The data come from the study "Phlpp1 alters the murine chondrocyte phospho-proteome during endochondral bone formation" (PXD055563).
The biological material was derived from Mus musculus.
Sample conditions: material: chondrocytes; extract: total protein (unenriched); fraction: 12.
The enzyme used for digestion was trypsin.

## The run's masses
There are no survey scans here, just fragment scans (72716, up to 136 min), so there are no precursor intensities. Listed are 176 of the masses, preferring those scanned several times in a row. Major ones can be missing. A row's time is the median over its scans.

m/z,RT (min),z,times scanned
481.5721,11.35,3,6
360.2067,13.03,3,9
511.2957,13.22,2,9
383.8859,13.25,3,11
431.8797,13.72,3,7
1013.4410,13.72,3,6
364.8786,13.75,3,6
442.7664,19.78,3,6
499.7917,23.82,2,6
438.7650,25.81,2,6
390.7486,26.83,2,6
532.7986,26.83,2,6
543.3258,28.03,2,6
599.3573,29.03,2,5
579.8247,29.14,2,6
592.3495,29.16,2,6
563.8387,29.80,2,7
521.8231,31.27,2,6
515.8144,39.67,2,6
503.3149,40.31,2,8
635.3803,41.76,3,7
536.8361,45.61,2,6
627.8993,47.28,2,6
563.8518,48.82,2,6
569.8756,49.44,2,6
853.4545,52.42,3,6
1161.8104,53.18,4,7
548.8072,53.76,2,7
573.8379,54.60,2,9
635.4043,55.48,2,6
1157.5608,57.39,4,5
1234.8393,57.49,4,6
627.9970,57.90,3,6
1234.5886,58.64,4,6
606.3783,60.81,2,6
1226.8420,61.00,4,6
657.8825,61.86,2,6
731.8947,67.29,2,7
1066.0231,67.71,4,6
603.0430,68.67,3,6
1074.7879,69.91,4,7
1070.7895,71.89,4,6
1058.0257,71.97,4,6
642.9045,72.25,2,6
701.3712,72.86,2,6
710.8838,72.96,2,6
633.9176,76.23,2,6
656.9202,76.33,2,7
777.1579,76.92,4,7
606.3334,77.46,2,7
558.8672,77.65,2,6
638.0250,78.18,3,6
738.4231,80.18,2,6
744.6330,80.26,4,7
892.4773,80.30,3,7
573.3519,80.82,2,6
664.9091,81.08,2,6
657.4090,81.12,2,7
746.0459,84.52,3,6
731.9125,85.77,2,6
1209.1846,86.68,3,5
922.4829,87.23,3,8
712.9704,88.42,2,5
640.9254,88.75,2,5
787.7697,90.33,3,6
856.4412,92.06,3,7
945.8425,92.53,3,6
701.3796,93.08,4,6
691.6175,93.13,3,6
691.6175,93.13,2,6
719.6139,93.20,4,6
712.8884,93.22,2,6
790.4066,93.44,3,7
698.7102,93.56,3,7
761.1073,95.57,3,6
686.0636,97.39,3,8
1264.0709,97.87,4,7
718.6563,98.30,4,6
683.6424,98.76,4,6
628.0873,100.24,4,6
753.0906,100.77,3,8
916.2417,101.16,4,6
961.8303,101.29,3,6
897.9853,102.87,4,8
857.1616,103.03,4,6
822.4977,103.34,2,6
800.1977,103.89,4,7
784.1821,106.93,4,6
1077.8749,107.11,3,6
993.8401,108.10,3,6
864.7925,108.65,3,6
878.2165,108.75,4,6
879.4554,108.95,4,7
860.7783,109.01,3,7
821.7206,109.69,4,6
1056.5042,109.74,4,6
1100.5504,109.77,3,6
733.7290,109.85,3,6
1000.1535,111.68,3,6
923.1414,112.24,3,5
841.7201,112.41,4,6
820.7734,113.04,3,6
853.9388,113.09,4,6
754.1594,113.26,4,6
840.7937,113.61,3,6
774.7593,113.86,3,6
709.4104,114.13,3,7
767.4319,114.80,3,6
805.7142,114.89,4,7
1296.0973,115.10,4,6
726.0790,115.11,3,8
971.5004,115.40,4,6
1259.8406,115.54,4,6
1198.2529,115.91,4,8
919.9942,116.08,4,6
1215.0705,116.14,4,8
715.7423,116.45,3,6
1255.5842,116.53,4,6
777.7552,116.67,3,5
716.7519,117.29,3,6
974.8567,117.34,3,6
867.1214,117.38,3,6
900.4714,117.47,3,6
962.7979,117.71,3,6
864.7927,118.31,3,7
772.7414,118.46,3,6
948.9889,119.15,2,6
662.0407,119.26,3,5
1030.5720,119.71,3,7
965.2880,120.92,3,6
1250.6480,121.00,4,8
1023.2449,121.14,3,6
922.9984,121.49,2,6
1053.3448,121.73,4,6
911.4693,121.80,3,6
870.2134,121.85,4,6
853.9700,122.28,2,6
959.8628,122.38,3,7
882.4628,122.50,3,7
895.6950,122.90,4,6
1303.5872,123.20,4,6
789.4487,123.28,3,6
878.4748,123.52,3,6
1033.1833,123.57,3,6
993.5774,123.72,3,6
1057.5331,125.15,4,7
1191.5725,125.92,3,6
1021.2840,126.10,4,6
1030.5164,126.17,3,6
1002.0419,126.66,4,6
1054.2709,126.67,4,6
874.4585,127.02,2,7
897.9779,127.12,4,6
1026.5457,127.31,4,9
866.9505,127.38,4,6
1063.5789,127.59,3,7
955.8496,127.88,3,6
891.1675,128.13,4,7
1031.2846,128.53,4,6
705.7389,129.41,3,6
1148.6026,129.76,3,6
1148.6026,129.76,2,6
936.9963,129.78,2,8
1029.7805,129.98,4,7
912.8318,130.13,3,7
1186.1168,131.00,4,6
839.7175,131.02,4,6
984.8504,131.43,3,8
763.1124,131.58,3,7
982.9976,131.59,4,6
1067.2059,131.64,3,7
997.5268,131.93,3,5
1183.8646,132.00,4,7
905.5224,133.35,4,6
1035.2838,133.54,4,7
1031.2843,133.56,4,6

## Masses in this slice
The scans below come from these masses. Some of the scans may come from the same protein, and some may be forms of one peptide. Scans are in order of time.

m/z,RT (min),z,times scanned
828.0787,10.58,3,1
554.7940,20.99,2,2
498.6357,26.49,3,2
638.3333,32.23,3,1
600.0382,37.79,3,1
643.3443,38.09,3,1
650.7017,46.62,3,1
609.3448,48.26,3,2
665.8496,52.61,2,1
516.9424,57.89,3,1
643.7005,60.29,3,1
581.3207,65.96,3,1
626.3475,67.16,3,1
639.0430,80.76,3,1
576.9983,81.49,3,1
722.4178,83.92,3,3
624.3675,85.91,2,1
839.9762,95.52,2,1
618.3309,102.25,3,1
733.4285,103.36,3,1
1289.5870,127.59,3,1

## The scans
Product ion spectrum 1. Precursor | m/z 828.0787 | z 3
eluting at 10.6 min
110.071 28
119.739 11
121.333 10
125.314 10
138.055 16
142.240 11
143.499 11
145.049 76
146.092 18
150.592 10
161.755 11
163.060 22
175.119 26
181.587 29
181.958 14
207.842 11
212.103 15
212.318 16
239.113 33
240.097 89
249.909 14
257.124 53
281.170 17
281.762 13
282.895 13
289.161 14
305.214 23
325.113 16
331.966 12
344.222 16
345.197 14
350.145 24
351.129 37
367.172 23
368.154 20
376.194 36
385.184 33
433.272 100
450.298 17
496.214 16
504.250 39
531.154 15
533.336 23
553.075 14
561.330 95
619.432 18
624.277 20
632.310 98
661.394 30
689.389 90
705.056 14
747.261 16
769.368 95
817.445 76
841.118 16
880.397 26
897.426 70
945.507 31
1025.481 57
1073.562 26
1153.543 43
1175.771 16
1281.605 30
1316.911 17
Best candidate: [TMTpro]-QQQQQQQQQQQHQQSNR [firm]
Protein: GRB10-interacting GYF protein 2 (Gigyf2, Q6Y7W8)
Labelled peaks:
imm H 110.071
y1 175.119
internal QQ 257.124
y2 289.161
tag ion 305.214
y3 376.194
y6^2 385.184
b1 433.272
y4 504.250
a2 533.336
b2 561.330
y5 632.310
a3 661.394
b3 689.389
y6 769.368
b4 817.445
y7-NH3 880.397
y7 897.426
b5 945.507
y8 1025.481
b6 1073.562
y9 1153.543
y10 1281.605

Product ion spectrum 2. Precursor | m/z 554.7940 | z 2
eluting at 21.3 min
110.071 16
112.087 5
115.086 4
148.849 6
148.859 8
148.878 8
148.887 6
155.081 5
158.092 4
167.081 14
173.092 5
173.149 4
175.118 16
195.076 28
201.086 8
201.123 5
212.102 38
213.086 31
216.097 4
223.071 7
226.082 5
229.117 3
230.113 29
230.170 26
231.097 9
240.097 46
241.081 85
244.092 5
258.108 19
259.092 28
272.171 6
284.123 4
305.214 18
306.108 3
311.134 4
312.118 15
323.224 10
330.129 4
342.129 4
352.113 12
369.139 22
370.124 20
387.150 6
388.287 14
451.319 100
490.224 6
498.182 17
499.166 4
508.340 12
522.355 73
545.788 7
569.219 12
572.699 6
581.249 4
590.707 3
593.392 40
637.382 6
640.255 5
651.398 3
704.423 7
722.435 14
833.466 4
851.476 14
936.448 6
Best candidate: QEEEAAK[TMTpro] [firm]
Protein: GRB10-interacting GYF protein 2 (Gigyf2, Q6Y7W8)
Labelled peaks:
internal EA-CO 173.092
internal EA 201.086
a2 230.113
internal EE-CO 231.097
b2-H2O 240.097
b2-NH3 241.081
b2 258.108
internal EE 259.092
tag ion 305.214
internal EEA-H2O 312.118
internal EEA 330.129
b3-H2O 369.139
b3-NH3 370.124
b3 387.150
y1 451.319
b4-H2O 498.182
b4-NH3 499.166
y2 522.355
precursor-H2O^2 545.788
b5-H2O 569.219
y3 593.392
b6-H2O 640.255
y4-H2O 704.423
y4 722.435
y5-H2O 833.466
y5 851.476

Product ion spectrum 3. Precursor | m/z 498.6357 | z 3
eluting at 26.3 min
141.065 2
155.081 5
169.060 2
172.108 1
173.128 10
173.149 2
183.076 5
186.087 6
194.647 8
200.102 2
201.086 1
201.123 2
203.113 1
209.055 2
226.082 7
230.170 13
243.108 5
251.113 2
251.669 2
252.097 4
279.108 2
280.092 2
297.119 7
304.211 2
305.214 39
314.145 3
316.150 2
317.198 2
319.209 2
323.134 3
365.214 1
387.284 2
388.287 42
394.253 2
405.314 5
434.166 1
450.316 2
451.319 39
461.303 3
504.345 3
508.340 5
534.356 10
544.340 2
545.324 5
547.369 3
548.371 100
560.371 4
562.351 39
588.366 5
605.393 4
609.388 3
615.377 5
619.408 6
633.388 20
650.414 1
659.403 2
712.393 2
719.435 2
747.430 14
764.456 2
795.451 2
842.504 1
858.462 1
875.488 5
Best candidate: K[TMTpro]EANQAPK[TMTpro] [good]
Protein: Leucine-rich repeat-containing protein 59 (Lrrc59, Q922Q8)
Labelled peaks:
internal QA-CO 172.108
internal EA-H2O 183.076
internal AN 186.087
internal QA 200.102
internal EA 201.086
internal NQ 243.108
tag ion 305.214
internal ANQ 314.145
b3^2 317.198
b4-H2O^2 365.214
a1 405.314
y1 451.319
a2 534.356
b2-H2O 544.340
b2-NH3 545.324
y2 548.371
b2 562.351
a3 605.393
b3-H2O 615.377
y3 619.408
b3 633.388
a4 719.435
b4 747.430
b5-NH3 858.462
b5 875.488

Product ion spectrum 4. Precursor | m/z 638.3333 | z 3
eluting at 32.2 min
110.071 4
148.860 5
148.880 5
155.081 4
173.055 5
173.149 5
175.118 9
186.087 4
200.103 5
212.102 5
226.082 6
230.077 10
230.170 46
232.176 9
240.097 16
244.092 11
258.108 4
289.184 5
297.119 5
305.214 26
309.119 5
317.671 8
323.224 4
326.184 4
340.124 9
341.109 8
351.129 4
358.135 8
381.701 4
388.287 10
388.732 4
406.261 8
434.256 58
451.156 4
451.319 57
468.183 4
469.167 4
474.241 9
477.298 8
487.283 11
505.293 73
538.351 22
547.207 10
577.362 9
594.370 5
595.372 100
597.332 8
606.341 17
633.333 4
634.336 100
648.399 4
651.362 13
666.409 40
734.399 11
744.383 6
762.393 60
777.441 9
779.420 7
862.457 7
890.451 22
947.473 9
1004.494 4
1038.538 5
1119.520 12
Best candidate: [TMTpro]-EAEQQGGDQAGSK[TMTpro] [firm]
Protein: Solute carrier family 38 member 10 (Slc38a10, Q5I012)
Labelled peaks:
internal GD 173.055
internal QG 186.087
internal QA 200.103
internal GGD 230.077
internal EQ-H2O 240.097
internal DQ 244.092
internal EQ 258.108
y3-H2O^2 289.184
tag ion 305.214
internal QGGD 358.135
y5-H2O^2 388.732
a1 406.261
b1 434.256
y1 451.319
a2 477.298
b2-H2O 487.283
b2 505.293
y2 538.351
y3-H2O 577.362
y3 595.372
a3 606.341
b3 634.336
y4-H2O 648.399
y4 666.409
a4 734.399
b4-H2O 744.383
b4 762.393
y5-NH3 777.441
a5 862.457
b5 890.451
b6 947.473
b7 1004.494
b8 1119.520

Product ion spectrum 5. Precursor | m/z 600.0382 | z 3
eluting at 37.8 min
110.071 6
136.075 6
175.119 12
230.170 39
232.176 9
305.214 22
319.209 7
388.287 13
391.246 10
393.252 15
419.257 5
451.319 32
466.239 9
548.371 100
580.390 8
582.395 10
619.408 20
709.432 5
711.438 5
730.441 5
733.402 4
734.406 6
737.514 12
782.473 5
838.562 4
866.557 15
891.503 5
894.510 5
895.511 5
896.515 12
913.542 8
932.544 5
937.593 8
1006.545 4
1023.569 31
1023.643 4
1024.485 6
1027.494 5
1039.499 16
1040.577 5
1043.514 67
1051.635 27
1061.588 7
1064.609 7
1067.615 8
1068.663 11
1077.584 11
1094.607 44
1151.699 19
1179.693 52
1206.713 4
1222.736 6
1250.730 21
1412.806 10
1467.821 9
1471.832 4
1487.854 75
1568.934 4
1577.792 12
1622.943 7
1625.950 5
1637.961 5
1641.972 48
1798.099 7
Compared with scan 3, this peptide measures about 304.21 Da heavier. Shared peaks include that scan's y1, y2 and y3. Shifted by that mass: that scan's b2 to 866.557, b3 to 937.593, b4 to 1051.635, b5 to 1179.693.
Best candidate: [TMTpro]-K[TMTpro]EANQAPK[TMTpro] [firm]
Protein: Leucine-rich repeat-containing protein 59 (Lrrc59, Q922Q8)
Labelled peaks:
tag ion 305.214
y1 451.319
y2 548.371
y3 619.408
y4-NH3 730.441
b1 737.514
a2 838.562
b2 866.557
y6 932.544
b3 937.593
a4 1023.643
b4 1051.635
y7 1061.588
a5 1151.699
b5 1179.693
a6 1222.736
b6 1250.730
precursor 1798.099

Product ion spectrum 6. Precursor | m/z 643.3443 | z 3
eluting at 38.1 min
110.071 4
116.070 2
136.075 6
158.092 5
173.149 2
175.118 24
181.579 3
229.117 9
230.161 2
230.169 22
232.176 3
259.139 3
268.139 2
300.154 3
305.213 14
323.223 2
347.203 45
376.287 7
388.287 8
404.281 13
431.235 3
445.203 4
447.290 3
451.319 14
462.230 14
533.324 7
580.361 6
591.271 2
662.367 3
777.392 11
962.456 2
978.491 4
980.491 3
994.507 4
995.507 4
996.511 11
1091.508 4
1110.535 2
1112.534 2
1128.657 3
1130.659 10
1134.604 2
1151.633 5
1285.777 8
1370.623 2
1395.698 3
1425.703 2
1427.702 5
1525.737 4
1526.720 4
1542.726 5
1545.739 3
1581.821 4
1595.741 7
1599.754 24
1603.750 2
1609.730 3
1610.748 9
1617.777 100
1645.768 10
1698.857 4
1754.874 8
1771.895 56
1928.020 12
Best candidate: [TMTpro]-VEEDQK[TMTpro]EDATR [firm]
Protein: DnaJ homolog subfamily C member 9 (Dnajc9, Q91WN1)
Labelled peaks:
y1-NH3 158.092
y1 175.118
y2-NH3 259.139
tag ion 305.213
y3 347.203
a1 376.287
b1 404.281
y4-NH3 445.203
y4 462.230
b2 533.324
y5 591.271
b3 662.367
b4 777.392
y7-NH3 1134.604
y7 1151.633
y9 1395.698
b8 1581.821
precursor 1928.020

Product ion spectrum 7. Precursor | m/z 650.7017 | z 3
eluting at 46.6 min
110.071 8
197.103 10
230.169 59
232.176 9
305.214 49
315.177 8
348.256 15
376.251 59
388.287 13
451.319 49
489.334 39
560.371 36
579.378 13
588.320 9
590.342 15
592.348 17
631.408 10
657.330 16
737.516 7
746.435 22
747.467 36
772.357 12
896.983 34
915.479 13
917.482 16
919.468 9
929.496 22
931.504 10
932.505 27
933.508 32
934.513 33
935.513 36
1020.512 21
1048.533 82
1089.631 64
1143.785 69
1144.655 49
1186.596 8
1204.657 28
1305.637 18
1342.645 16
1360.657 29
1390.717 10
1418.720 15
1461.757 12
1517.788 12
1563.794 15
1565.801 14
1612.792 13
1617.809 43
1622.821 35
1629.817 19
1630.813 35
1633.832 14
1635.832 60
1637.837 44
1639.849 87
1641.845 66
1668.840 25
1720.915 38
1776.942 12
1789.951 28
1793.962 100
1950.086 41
Best candidate: [TMTpro]-ALAADDGREPAQK[TMTpro] [firm]
Protein: Solute carrier family 38 member 10 (Slc38a10, Q5I012)
Labelled peaks:
tag ion 305.214
a1 348.256
b1 376.251
y1 451.319
b2 489.334
b3 560.371
y2 579.378
b4 631.408
b5 746.435
y4 747.467
y7 1089.631
b9-NH3 1186.596
y8 1204.657
y10 1390.717
y11 1461.757
precursor 1950.086

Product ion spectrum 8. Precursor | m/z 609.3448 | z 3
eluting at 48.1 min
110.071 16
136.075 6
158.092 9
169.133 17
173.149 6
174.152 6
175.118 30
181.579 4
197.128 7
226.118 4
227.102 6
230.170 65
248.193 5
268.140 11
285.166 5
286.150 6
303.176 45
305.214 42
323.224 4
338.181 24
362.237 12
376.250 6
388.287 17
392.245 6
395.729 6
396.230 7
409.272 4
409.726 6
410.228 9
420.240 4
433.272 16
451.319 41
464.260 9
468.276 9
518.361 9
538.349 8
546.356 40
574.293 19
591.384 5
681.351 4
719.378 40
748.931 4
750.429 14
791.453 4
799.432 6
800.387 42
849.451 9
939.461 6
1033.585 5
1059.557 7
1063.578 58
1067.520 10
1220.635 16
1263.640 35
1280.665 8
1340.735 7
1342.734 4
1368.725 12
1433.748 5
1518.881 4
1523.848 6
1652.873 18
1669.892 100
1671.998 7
Best candidate: [TMTpro]-AGLPVQRPEAAEQR [firm]
Protein: Solute carrier family 38 member 10 (Slc38a10, Q5I012)
Labelled peaks:
y1-NH3 158.092
y1 175.118
y2-H2O 285.166
y2-NH3 286.150
y2 303.176
tag ion 305.214
b1 376.250
b2 433.272
a3 518.361
b3 546.356
y5 574.293
y7 800.387
y8-NH3 939.461
y9-NH3 1067.520
y11-NH3 1263.640
y11 1280.665
y13-NH3 1433.748
b12 1523.848

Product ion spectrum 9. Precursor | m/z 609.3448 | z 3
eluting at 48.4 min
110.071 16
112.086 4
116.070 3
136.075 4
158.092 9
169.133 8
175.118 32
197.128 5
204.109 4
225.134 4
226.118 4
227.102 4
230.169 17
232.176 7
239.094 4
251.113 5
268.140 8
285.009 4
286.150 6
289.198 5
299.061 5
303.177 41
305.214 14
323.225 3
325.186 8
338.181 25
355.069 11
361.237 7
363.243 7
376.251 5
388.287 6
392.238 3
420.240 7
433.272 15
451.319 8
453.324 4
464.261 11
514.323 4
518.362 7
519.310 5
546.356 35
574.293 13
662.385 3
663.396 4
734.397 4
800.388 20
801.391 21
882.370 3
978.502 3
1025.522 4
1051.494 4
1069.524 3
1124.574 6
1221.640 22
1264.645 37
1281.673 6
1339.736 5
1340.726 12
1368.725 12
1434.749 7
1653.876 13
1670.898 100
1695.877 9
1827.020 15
The same precursor as scan 8 and at about the same time. Recurring here: scan 8's b1, b2, b3, y1, y2, y5 and y7.
Best candidate: [TMTpro]-AGLPVQRPEAAEQR [firm]
Protein: Solute carrier family 38 member 10 (Slc38a10, Q5I012)
Labelled peaks:
imm R-NH3 112.086
y1-NH3 158.092
y1 175.118
y2-NH3 286.150
y2 303.177
tag ion 305.214
internal PVQ 325.186
b1 376.251
b2 433.272
a3 518.362
b3 546.356
y5 574.293
b10^2 662.385
y7 800.388
y7 13C 801.391

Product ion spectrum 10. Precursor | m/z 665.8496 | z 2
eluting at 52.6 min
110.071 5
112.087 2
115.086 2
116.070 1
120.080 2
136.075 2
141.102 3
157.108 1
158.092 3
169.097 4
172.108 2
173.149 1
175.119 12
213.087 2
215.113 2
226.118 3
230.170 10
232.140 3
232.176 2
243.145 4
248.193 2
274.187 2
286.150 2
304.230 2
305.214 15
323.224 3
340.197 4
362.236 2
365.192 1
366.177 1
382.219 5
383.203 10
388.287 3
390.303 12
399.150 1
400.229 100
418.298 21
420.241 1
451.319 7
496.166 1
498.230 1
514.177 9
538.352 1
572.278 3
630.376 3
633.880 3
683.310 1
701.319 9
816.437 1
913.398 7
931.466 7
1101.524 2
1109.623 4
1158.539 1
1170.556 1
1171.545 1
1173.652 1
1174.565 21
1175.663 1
Best candidate: [TMTpro]-LPDEGDPAGR [firm]
Protein: Solute carrier family 38 member 10 (Slc38a10, Q5I012)
Labelled peaks:
imm R-NH3 112.087
internal PA-CO 141.102
y1-H2O 157.108
y1-NH3 158.092
internal PA 169.097
y1 175.119
internal PD 213.087
y2-NH3 215.113
internal PAG 226.118
y2 232.140
y3-NH3 286.150
tag ion 305.214
y4-H2O 382.219
y4-NH3 383.203
a1 390.303
internal PDEG 399.150
y4 400.229
b1 418.298
y5-NH3 498.230
internal PDEGD 514.177
y6 572.278
b3 630.376
y7-H2O 683.310
y7 701.319
b5 816.437
y9 913.398
b6 931.466

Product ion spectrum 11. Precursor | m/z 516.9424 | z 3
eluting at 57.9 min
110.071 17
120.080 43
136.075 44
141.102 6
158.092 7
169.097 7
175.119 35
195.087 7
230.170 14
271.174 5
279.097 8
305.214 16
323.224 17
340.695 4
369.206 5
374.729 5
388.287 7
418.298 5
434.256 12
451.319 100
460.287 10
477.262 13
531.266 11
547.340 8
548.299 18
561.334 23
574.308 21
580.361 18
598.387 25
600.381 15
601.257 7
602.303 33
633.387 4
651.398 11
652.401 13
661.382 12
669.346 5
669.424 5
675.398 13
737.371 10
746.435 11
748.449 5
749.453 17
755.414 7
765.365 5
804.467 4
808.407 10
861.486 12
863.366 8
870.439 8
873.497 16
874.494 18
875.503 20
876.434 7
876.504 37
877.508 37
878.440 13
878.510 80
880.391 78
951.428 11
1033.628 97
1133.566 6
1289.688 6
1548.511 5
Best candidate: RPGYGAYDAFK[TMTpro] [firm]
Protein: Eukaryotic translation initiation factor 2 subunit 1 (Eif2s1, Q6ZWX6)
Labelled peaks:
imm F 120.080
imm Y 136.075
tag ion 305.214
y1 451.319
b5 531.266
a6 574.308
y2 598.387
b6 602.303
y3-NH3 652.401
y3 669.424
a7 737.371
b7 765.365
b8-NH3 863.366
b8 880.391
b9 951.428

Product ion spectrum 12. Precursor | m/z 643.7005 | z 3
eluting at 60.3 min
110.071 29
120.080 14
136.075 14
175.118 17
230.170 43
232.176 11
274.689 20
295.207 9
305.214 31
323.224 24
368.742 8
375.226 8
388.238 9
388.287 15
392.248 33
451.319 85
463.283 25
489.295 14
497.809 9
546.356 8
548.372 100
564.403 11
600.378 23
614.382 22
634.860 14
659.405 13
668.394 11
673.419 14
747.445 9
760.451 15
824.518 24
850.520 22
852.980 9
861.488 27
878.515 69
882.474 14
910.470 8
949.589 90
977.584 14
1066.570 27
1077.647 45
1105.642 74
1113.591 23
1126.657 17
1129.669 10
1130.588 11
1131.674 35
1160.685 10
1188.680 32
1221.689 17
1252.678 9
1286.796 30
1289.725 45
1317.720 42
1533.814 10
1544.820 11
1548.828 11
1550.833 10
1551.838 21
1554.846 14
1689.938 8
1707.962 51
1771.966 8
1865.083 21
Best candidate: [TMTpro]-RGVFNVQM[Oxidation]EPK[TMTpro] [firm]
Protein: Eukaryotic translation initiation factor 2 subunit 1 (Eif2s1, Q6ZWX6)
Labelled peaks:
imm F 120.080
y2^2 274.689
tag ion 305.214
y1 451.319
b6^2 489.295
y2 548.372
b3-NH3 600.378
y3-H2O 659.405
b4-NH3 747.445
y4-CH4SO 760.451
a5 850.520
b5-NH3 861.488
b5 878.515
a6 949.589
b6 977.584
a7 1077.647
b7 1105.642
b8-CH4SO 1188.680
b8 1252.678
b9-CH4SO 1317.720

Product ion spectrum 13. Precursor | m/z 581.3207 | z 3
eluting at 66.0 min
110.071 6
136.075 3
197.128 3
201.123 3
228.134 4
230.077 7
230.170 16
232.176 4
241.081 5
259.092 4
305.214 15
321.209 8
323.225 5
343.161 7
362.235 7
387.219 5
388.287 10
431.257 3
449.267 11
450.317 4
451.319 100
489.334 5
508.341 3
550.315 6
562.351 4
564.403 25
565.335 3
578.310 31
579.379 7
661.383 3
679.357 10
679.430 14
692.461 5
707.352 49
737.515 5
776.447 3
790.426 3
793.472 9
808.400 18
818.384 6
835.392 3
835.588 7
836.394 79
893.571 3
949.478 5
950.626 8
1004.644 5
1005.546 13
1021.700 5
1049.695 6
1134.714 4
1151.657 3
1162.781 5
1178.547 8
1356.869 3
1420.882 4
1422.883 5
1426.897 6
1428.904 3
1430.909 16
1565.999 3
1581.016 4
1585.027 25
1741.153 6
Best candidate: [TMTpro]-GSEEELNDIK[TMTpro] [firm]
Protein: DnaJ homolog subfamily C member 9 (Dnajc9, Q91WN1)
Labelled peaks:
internal LN 228.134
internal ND 230.077
internal EE-H2O 241.081
internal EE 259.092
tag ion 305.214
internal LND 343.161
b1 362.235
b2-H2O 431.257
b2 449.267
y1 451.319
a3 550.315
y2 564.403
b3 578.310
a4 679.357
y3 679.430
b4 707.352
y4-NH3 776.447
y4 793.472
a5 808.400
b5-H2O 818.384
b5 836.394
b6 949.478
b8 1178.547

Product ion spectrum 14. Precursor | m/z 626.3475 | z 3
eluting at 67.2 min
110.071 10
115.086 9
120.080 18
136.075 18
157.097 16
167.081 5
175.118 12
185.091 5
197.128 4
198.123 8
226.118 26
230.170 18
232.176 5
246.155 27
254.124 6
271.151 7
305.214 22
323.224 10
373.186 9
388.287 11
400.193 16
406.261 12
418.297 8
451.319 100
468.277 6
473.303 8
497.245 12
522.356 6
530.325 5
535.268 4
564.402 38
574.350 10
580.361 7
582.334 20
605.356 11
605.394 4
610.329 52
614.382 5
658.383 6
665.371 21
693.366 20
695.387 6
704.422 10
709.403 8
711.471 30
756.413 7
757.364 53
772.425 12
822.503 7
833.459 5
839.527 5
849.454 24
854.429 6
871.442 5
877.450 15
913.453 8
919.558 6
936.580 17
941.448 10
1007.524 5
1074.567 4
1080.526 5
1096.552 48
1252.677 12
Best candidate: NREPLM[Oxidation]PSPQFIK[TMTpro] [firm]
Protein: Mitochondrial import receptor subunit TOM70 (Tomm70, Q9CZW5)
Labelled peaks:
imm F 120.080
internal PS-CO 157.097
internal PS-H2O 167.081
internal PS 185.091
internal PQ-CO 198.123
internal PQ 226.118
b2-NH3 254.124
b2 271.151
tag ion 305.214
internal PQF 373.186
b3 400.193
y1 451.319
b4 497.245
y2 564.402
a5 582.334
b5 610.329
b6-CH4SO 693.366
y3 711.471
b6 757.364
y4-NH3 822.503
y4 839.527
b8-CH4SO 877.450
a8 913.453
y5-NH3 919.558
y5 936.580
b8 941.448

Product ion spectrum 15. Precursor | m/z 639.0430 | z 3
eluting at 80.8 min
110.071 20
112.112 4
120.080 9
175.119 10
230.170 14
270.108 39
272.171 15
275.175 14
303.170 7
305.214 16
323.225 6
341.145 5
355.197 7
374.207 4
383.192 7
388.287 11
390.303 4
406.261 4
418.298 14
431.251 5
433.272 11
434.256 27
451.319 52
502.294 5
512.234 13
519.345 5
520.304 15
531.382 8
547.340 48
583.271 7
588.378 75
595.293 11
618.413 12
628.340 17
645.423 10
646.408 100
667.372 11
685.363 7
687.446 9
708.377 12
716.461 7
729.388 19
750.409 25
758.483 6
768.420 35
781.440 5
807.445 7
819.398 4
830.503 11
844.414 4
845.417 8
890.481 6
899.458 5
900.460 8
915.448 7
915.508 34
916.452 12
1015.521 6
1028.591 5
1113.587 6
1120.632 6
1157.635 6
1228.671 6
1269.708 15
Best candidate: [TMTpro]-ELVPGDLEAVHK[TMTpro] [firm]
Protein: Solute carrier family 38 member 10 (Slc38a10, Q5I012)
Labelled peaks:
imm H 110.071
internal PGD 270.108
tag ion 305.214
internal PGDL 383.192
a1 406.261
b1 434.256
y1 451.319
internal PGDLE 512.234
a2 519.345
b2 547.340
internal PGDLEA 583.271
y2 588.378
a3 618.413
b3 646.408
y3 687.446
y4 758.483
b6 915.508
b7 1028.591
b8 1157.635
b9 1228.671
y9 1269.708
Looks chimeric with: [TMTpro]-QSFTMVADTPENLR/3 at m/z 638.33, with y1 175.119, b2 520.304, y5 628.340, b3 667.372, y6 729.388, b4 768.420, y7 844.414, b5 899.458, y8 915.448

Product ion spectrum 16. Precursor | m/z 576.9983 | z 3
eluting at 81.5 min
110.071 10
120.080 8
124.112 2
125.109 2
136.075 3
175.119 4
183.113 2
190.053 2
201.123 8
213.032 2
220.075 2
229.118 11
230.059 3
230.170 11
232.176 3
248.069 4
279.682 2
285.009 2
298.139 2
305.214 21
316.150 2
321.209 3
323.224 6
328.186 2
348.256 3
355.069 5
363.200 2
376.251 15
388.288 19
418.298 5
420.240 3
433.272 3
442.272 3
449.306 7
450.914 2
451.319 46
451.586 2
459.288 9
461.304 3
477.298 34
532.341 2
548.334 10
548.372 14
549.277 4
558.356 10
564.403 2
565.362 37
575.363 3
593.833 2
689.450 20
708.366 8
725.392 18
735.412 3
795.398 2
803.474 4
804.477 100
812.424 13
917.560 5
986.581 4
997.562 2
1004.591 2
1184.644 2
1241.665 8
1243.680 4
Best candidate: [TMTpro]-ATVLDLSC[Carbamidomethyl]NK[TMTpro] [firm]
Protein: Leucine-rich repeat-containing protein 59 (Lrrc59, Q922Q8)
Labelled peaks:
internal TV-H2O 183.113
internal TV 201.123
internal SC[Carbamidomethyl]-CO 220.075
internal LD 229.118
internal SC[Carbamidomethyl]-H2O 230.059
internal SC[Carbamidomethyl] 248.069
internal DLS-H2O 298.139
tag ion 305.214
internal DLS 316.150
internal VLD 328.186
a1 348.256
y3^2 363.200
b1 376.251
a2 449.306
y1 451.319
b2-H2O 459.288
b2 477.298
y2-NH3 548.334
a3 548.372
b3-H2O 558.356
y2 565.362
b4 689.450
y3-NH3 708.366
y3 725.392
y4-NH3 795.398
b5 804.477
y4 812.424
b6 917.560
b7-H2O 986.581
b7 1004.591

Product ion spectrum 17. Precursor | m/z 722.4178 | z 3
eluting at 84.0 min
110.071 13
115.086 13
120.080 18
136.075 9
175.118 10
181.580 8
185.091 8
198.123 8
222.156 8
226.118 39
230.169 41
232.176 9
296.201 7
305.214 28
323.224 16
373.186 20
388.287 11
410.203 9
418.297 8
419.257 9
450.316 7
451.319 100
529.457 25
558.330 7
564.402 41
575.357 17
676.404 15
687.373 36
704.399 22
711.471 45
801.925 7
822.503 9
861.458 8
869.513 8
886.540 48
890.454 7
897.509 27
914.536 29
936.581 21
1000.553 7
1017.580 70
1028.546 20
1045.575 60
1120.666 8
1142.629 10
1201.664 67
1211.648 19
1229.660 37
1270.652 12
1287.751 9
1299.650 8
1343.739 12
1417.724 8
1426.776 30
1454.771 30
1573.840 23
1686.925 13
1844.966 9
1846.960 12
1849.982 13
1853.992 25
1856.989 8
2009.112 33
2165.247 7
Against scan 14, the neutral mass is about 288.21 Da heavier. Shared peaks include that scan's y1, y2, y3 and y5. Shifted by that mass: scan 14's b6 to 1045.575, b8 to 1229.660.
Best candidate: [TMTpro]-NREPLMPSPQFIK[TMTpro] [firm]
Protein: Mitochondrial import receptor subunit TOM70 (Tomm70, Q9CZW5)
Labelled peaks:
imm F 120.080
internal PS 185.091
internal PQ-CO 198.123
internal PQ 226.118
tag ion 305.214
internal PQF 373.186
internal PSPQ 410.203
b1 419.257
y1 451.319
b2-NH3 558.330
y2 564.402
b2 575.357
a3 676.404
b3-NH3 687.373
b3 704.399
y3 711.471
y4-NH3 822.503
a5 886.540
b5-NH3 897.509
b5 914.536
y5 936.581
a6 1017.580
b6-NH3 1028.546
b6 1045.575
y7 1120.666
b7 1142.629
a8 1201.664
b8-H2O 1211.648
b8 1229.660
a10 1426.776
b10 1454.771
precursor 2165.247

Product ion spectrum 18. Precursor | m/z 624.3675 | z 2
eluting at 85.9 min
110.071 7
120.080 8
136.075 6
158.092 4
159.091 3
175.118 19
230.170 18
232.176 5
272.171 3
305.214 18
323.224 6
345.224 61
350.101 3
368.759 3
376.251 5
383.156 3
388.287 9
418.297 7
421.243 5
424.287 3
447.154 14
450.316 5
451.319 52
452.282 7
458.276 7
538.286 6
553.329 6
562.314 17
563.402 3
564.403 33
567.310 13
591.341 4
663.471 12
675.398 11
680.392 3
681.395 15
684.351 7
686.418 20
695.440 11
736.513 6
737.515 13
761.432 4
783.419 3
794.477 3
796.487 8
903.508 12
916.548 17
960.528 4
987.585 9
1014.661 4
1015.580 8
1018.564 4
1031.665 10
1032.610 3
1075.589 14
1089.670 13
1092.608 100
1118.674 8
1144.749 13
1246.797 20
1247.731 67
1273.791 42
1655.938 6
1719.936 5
Best candidate: [TMTpro]-AADIIDGLR [firm]
Protein: Paired amphipathic helix protein Sin3a (Sin3a, Q60520)
Labelled peaks:
y1-NH3 158.092
y1 175.118
tag ion 305.214
y3 345.224
b1 376.251
b3 562.314
b4 675.398
y6 686.418
b6 903.508
b7 960.528
precursor 1247.731

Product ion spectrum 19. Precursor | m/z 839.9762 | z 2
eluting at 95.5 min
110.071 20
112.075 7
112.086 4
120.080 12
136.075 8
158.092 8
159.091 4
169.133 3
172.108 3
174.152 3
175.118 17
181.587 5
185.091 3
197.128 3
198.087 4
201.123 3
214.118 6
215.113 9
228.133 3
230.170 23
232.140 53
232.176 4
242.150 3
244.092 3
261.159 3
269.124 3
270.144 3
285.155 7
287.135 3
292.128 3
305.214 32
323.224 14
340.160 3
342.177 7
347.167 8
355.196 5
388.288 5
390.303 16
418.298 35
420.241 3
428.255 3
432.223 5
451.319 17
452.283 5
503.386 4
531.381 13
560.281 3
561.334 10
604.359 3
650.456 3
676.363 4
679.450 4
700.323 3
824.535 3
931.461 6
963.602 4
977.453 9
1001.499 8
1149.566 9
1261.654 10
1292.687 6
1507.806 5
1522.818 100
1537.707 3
Best candidate: [TMTpro]-LIFK[TMTpro]NC[Trioxidation]ER [good]
Protein: E3 ubiquitin-protein ligase TRIM33 (Trim33, Q99PP7)
Labelled peaks:
imm R-NH3 112.086
imm F 120.080
y1-NH3 158.092
y1 175.118
y2-NH3 287.135
tag ion 305.214
a1 390.303
b1 418.298
a2 503.386
b2 531.381
a3 650.456
y5 1001.499
y7 1261.654

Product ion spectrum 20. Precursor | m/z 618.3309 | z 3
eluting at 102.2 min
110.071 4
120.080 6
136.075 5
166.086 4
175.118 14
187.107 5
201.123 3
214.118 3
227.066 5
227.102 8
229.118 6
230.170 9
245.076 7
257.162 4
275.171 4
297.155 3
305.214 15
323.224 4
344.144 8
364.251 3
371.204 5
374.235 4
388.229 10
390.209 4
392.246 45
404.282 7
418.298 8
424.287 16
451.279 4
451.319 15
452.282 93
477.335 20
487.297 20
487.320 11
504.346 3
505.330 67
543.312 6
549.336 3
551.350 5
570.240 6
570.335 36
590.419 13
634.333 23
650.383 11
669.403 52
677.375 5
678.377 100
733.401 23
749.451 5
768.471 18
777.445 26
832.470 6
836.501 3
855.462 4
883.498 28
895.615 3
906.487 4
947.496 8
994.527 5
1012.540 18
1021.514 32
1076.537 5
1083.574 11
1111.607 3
Best candidate: [TMTpro]-FPEVEDVVM[Oxidation]VNVR [firm]
Protein: Eukaryotic translation initiation factor 2 subunit 1 (Eif2s1, Q6ZWX6)
Labelled peaks:
imm F 120.080
y1 175.118
internal EV-CO 201.123
internal VN 214.118
internal ED-H2O 227.066
internal PE 227.102
internal EV 229.118
internal ED 245.076
y2-NH3 257.162
tag ion 305.214
internal VED 344.144
y3-NH3 371.204
y3 388.229
a1 424.287
b1 452.282
y4 487.297
b2 549.336
internal PEVED 570.240
y5-CH4SO 570.335
y5 634.333
a3 650.383
y6-CH4SO 669.403
b3 678.377
y6 733.401
a4 749.451
y7-CH4SO 768.471
b4 777.445
y7 832.470
y8-CH4SO 883.498
b5 906.487
y8 947.496
y9-CH4SO 1012.540
b6 1021.514
y9 1076.537
y10-CH4SO 1111.607

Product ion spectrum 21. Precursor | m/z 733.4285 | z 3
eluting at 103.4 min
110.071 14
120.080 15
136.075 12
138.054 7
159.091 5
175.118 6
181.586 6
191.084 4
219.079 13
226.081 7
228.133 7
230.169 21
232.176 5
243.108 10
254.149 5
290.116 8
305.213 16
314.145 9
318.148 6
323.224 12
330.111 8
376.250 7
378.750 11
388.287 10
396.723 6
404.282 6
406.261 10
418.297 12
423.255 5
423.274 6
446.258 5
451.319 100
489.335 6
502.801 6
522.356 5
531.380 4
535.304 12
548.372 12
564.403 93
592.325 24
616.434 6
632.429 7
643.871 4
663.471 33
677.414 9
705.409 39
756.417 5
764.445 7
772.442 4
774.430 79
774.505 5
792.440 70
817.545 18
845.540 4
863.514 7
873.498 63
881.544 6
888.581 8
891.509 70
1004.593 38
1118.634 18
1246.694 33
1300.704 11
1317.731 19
Best candidate: [TMTpro]-TEGLSVLNQAM[Oxidation]AVIK[TMTpro] [firm]
Protein: Eukaryotic translation initiation factor 2 subunit 1 (Eif2s1, Q6ZWX6)
Labelled peaks:
internal AM[Oxidation]-CO 191.084
internal AM[Oxidation] 219.079
internal LN 228.133
internal NQ 243.108
internal AM[Oxidation]A 290.116
tag ion 305.213
internal NQA 314.145
internal M[Oxidation]AV 318.148
b1 406.261
y1 451.319
b2 535.304
y2 564.403
b3 592.325
y3 663.471
a4 677.414
b4 705.409
a5 764.445
b5-H2O 774.430
b5 792.440
y5-CH4SO 817.545
a6 863.514
b6-H2O 873.498
y5 881.544
y6-CH4SO 888.581
b6 891.509
b7 1004.593
b8 1118.634
b9 1246.694
b10-NH3 1300.704
b10 1317.731

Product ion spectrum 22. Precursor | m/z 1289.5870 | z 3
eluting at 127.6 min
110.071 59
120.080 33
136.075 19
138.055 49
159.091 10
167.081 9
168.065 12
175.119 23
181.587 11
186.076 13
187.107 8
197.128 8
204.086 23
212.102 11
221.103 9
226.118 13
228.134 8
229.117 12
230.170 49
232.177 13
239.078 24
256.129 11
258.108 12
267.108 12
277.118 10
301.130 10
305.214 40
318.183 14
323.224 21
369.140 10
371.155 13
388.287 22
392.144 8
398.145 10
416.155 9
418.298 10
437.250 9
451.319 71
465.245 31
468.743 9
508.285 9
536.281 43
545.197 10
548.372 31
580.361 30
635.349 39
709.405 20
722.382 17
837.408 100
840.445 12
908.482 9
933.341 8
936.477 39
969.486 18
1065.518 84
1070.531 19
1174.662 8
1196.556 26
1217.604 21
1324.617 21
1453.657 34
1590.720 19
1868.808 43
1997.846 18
Best candidate: [TMTpro]-C[Carbamidomethyl]AVSDVEMQEHYDEFFEEVFTEMEEK[TMTpro] picked at isotope +1 [firm]
Protein: Splicing factor U2AF 35 kDa subunit (U2af1, Q9D883)
Labelled peaks:
imm H 110.071
imm F 120.080
imm Y 136.075
internal VS 187.107
internal VE 229.117
internal QE 258.108
internal EH 267.108
internal EF 277.118
internal HY 301.130
tag ion 305.214
internal DEF 392.144
internal HYD 416.155
a1 437.250
y1 451.319
b1 465.245
a2 508.285
b2 536.281
internal EHYD 545.197
y2 580.361
b3 635.349
y3 709.405
b4 722.382
b5 837.408
y4 840.445
a6 908.482
b6 936.477
y5 969.486
b7 1065.518
y6 1070.531
b8 1196.556
y7 1217.604
b9 1324.617
b10 1453.657
b11 1590.720
b13 1868.808
b14 1997.846

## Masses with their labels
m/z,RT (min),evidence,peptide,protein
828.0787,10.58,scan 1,[TMTpro]-QQQQQQQQQQQHQQSNR,Gigyf2
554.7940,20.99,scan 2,QEEEAAK[TMTpro],Gigyf2
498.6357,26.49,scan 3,K[TMTpro]EANQAPK[TMTpro],Lrrc59
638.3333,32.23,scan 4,[TMTpro]-EAEQQGGDQAGSK[TMTpro],Slc38a10
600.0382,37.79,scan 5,[TMTpro]-K[TMTpro]EANQAPK[TMTpro],Lrrc59
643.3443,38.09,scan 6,[TMTpro]-VEEDQK[TMTpro]EDATR,Dnajc9
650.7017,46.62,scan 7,[TMTpro]-ALAADDGREPAQK[TMTpro],Slc38a10
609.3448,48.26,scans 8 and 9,[TMTpro]-AGLPVQRPEAAEQR,Slc38a10
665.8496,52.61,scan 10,[TMTpro]-LPDEGDPAGR,Slc38a10
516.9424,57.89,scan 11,RPGYGAYDAFK[TMTpro],Eif2s1
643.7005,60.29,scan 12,[TMTpro]-RGVFNVQM[Oxidation]EPK[TMTpro],Eif2s1
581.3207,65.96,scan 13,[TMTpro]-GSEEELNDIK[TMTpro],Dnajc9
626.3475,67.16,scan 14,NREPLM[Oxidation]PSPQFIK[TMTpro],Tomm70
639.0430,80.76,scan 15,[TMTpro]-ELVPGDLEAVHK[TMTpro],Slc38a10
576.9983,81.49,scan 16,[TMTpro]-ATVLDLSC[Carbamidomethyl]NK[TMTpro],Lrrc59
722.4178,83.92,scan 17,[TMTpro]-NREPLMPSPQFIK[TMTpro],Tomm70
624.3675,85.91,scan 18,[TMTpro]-AADIIDGLR,Sin3a
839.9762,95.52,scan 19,[TMTpro]-LIFK[TMTpro]NC[Trioxidation]ER,Trim33
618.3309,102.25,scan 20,[TMTpro]-FPEVEDVVM[Oxidation]VNVR,Eif2s1
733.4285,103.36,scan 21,[TMTpro]-TEGLSVLNQAM[Oxidation]AVIK[TMTpro],Eif2s1
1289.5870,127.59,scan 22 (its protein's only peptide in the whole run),[TMTpro]-C[Carbamidomethyl]AVSDVEMQEHYDEFFEEVFTEMEEK[TMTpro] picked at isotope +1,U2af1 (rests on one peptide)

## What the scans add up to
- Scans 1 and 2: 2 peptides of GRB10-interacting GYF protein 2 (Gigyf2, Q6Y7W8). These scans cover residues 844-850 and 1018-1034 of its 1291 residues.
- Scans 3, 5 and 16: 2 peptides of Leucine-rich repeat-containing protein 59 (Lrrc59, Q922Q8). These scans cover residues 41-50 and 219-226 of its 307 residues.
- Scans 4, 7, 8, 9, 10 and 15: 5 peptides of Solute carrier family 38 member 10 (Slc38a10, Q5I012). These scans cover residues 526-535, 613-625, 646-659, 663-675 and 846-857 of its 1090 residues.
- Scans 6 and 13: 2 peptides of DnaJ homolog subfamily C member 9 (Dnajc9, Q91WN1). These scans cover residues 47-57 and 122-131 of its 259 residues.
- Scans 11, 12, 20 and 21: 4 peptides of Eukaryotic translation initiation factor 2 subunit 1 (Eif2s1, Q6ZWX6). These scans cover residues 13-25, 144-154, 245-259 and 266-276 of its 315 residues.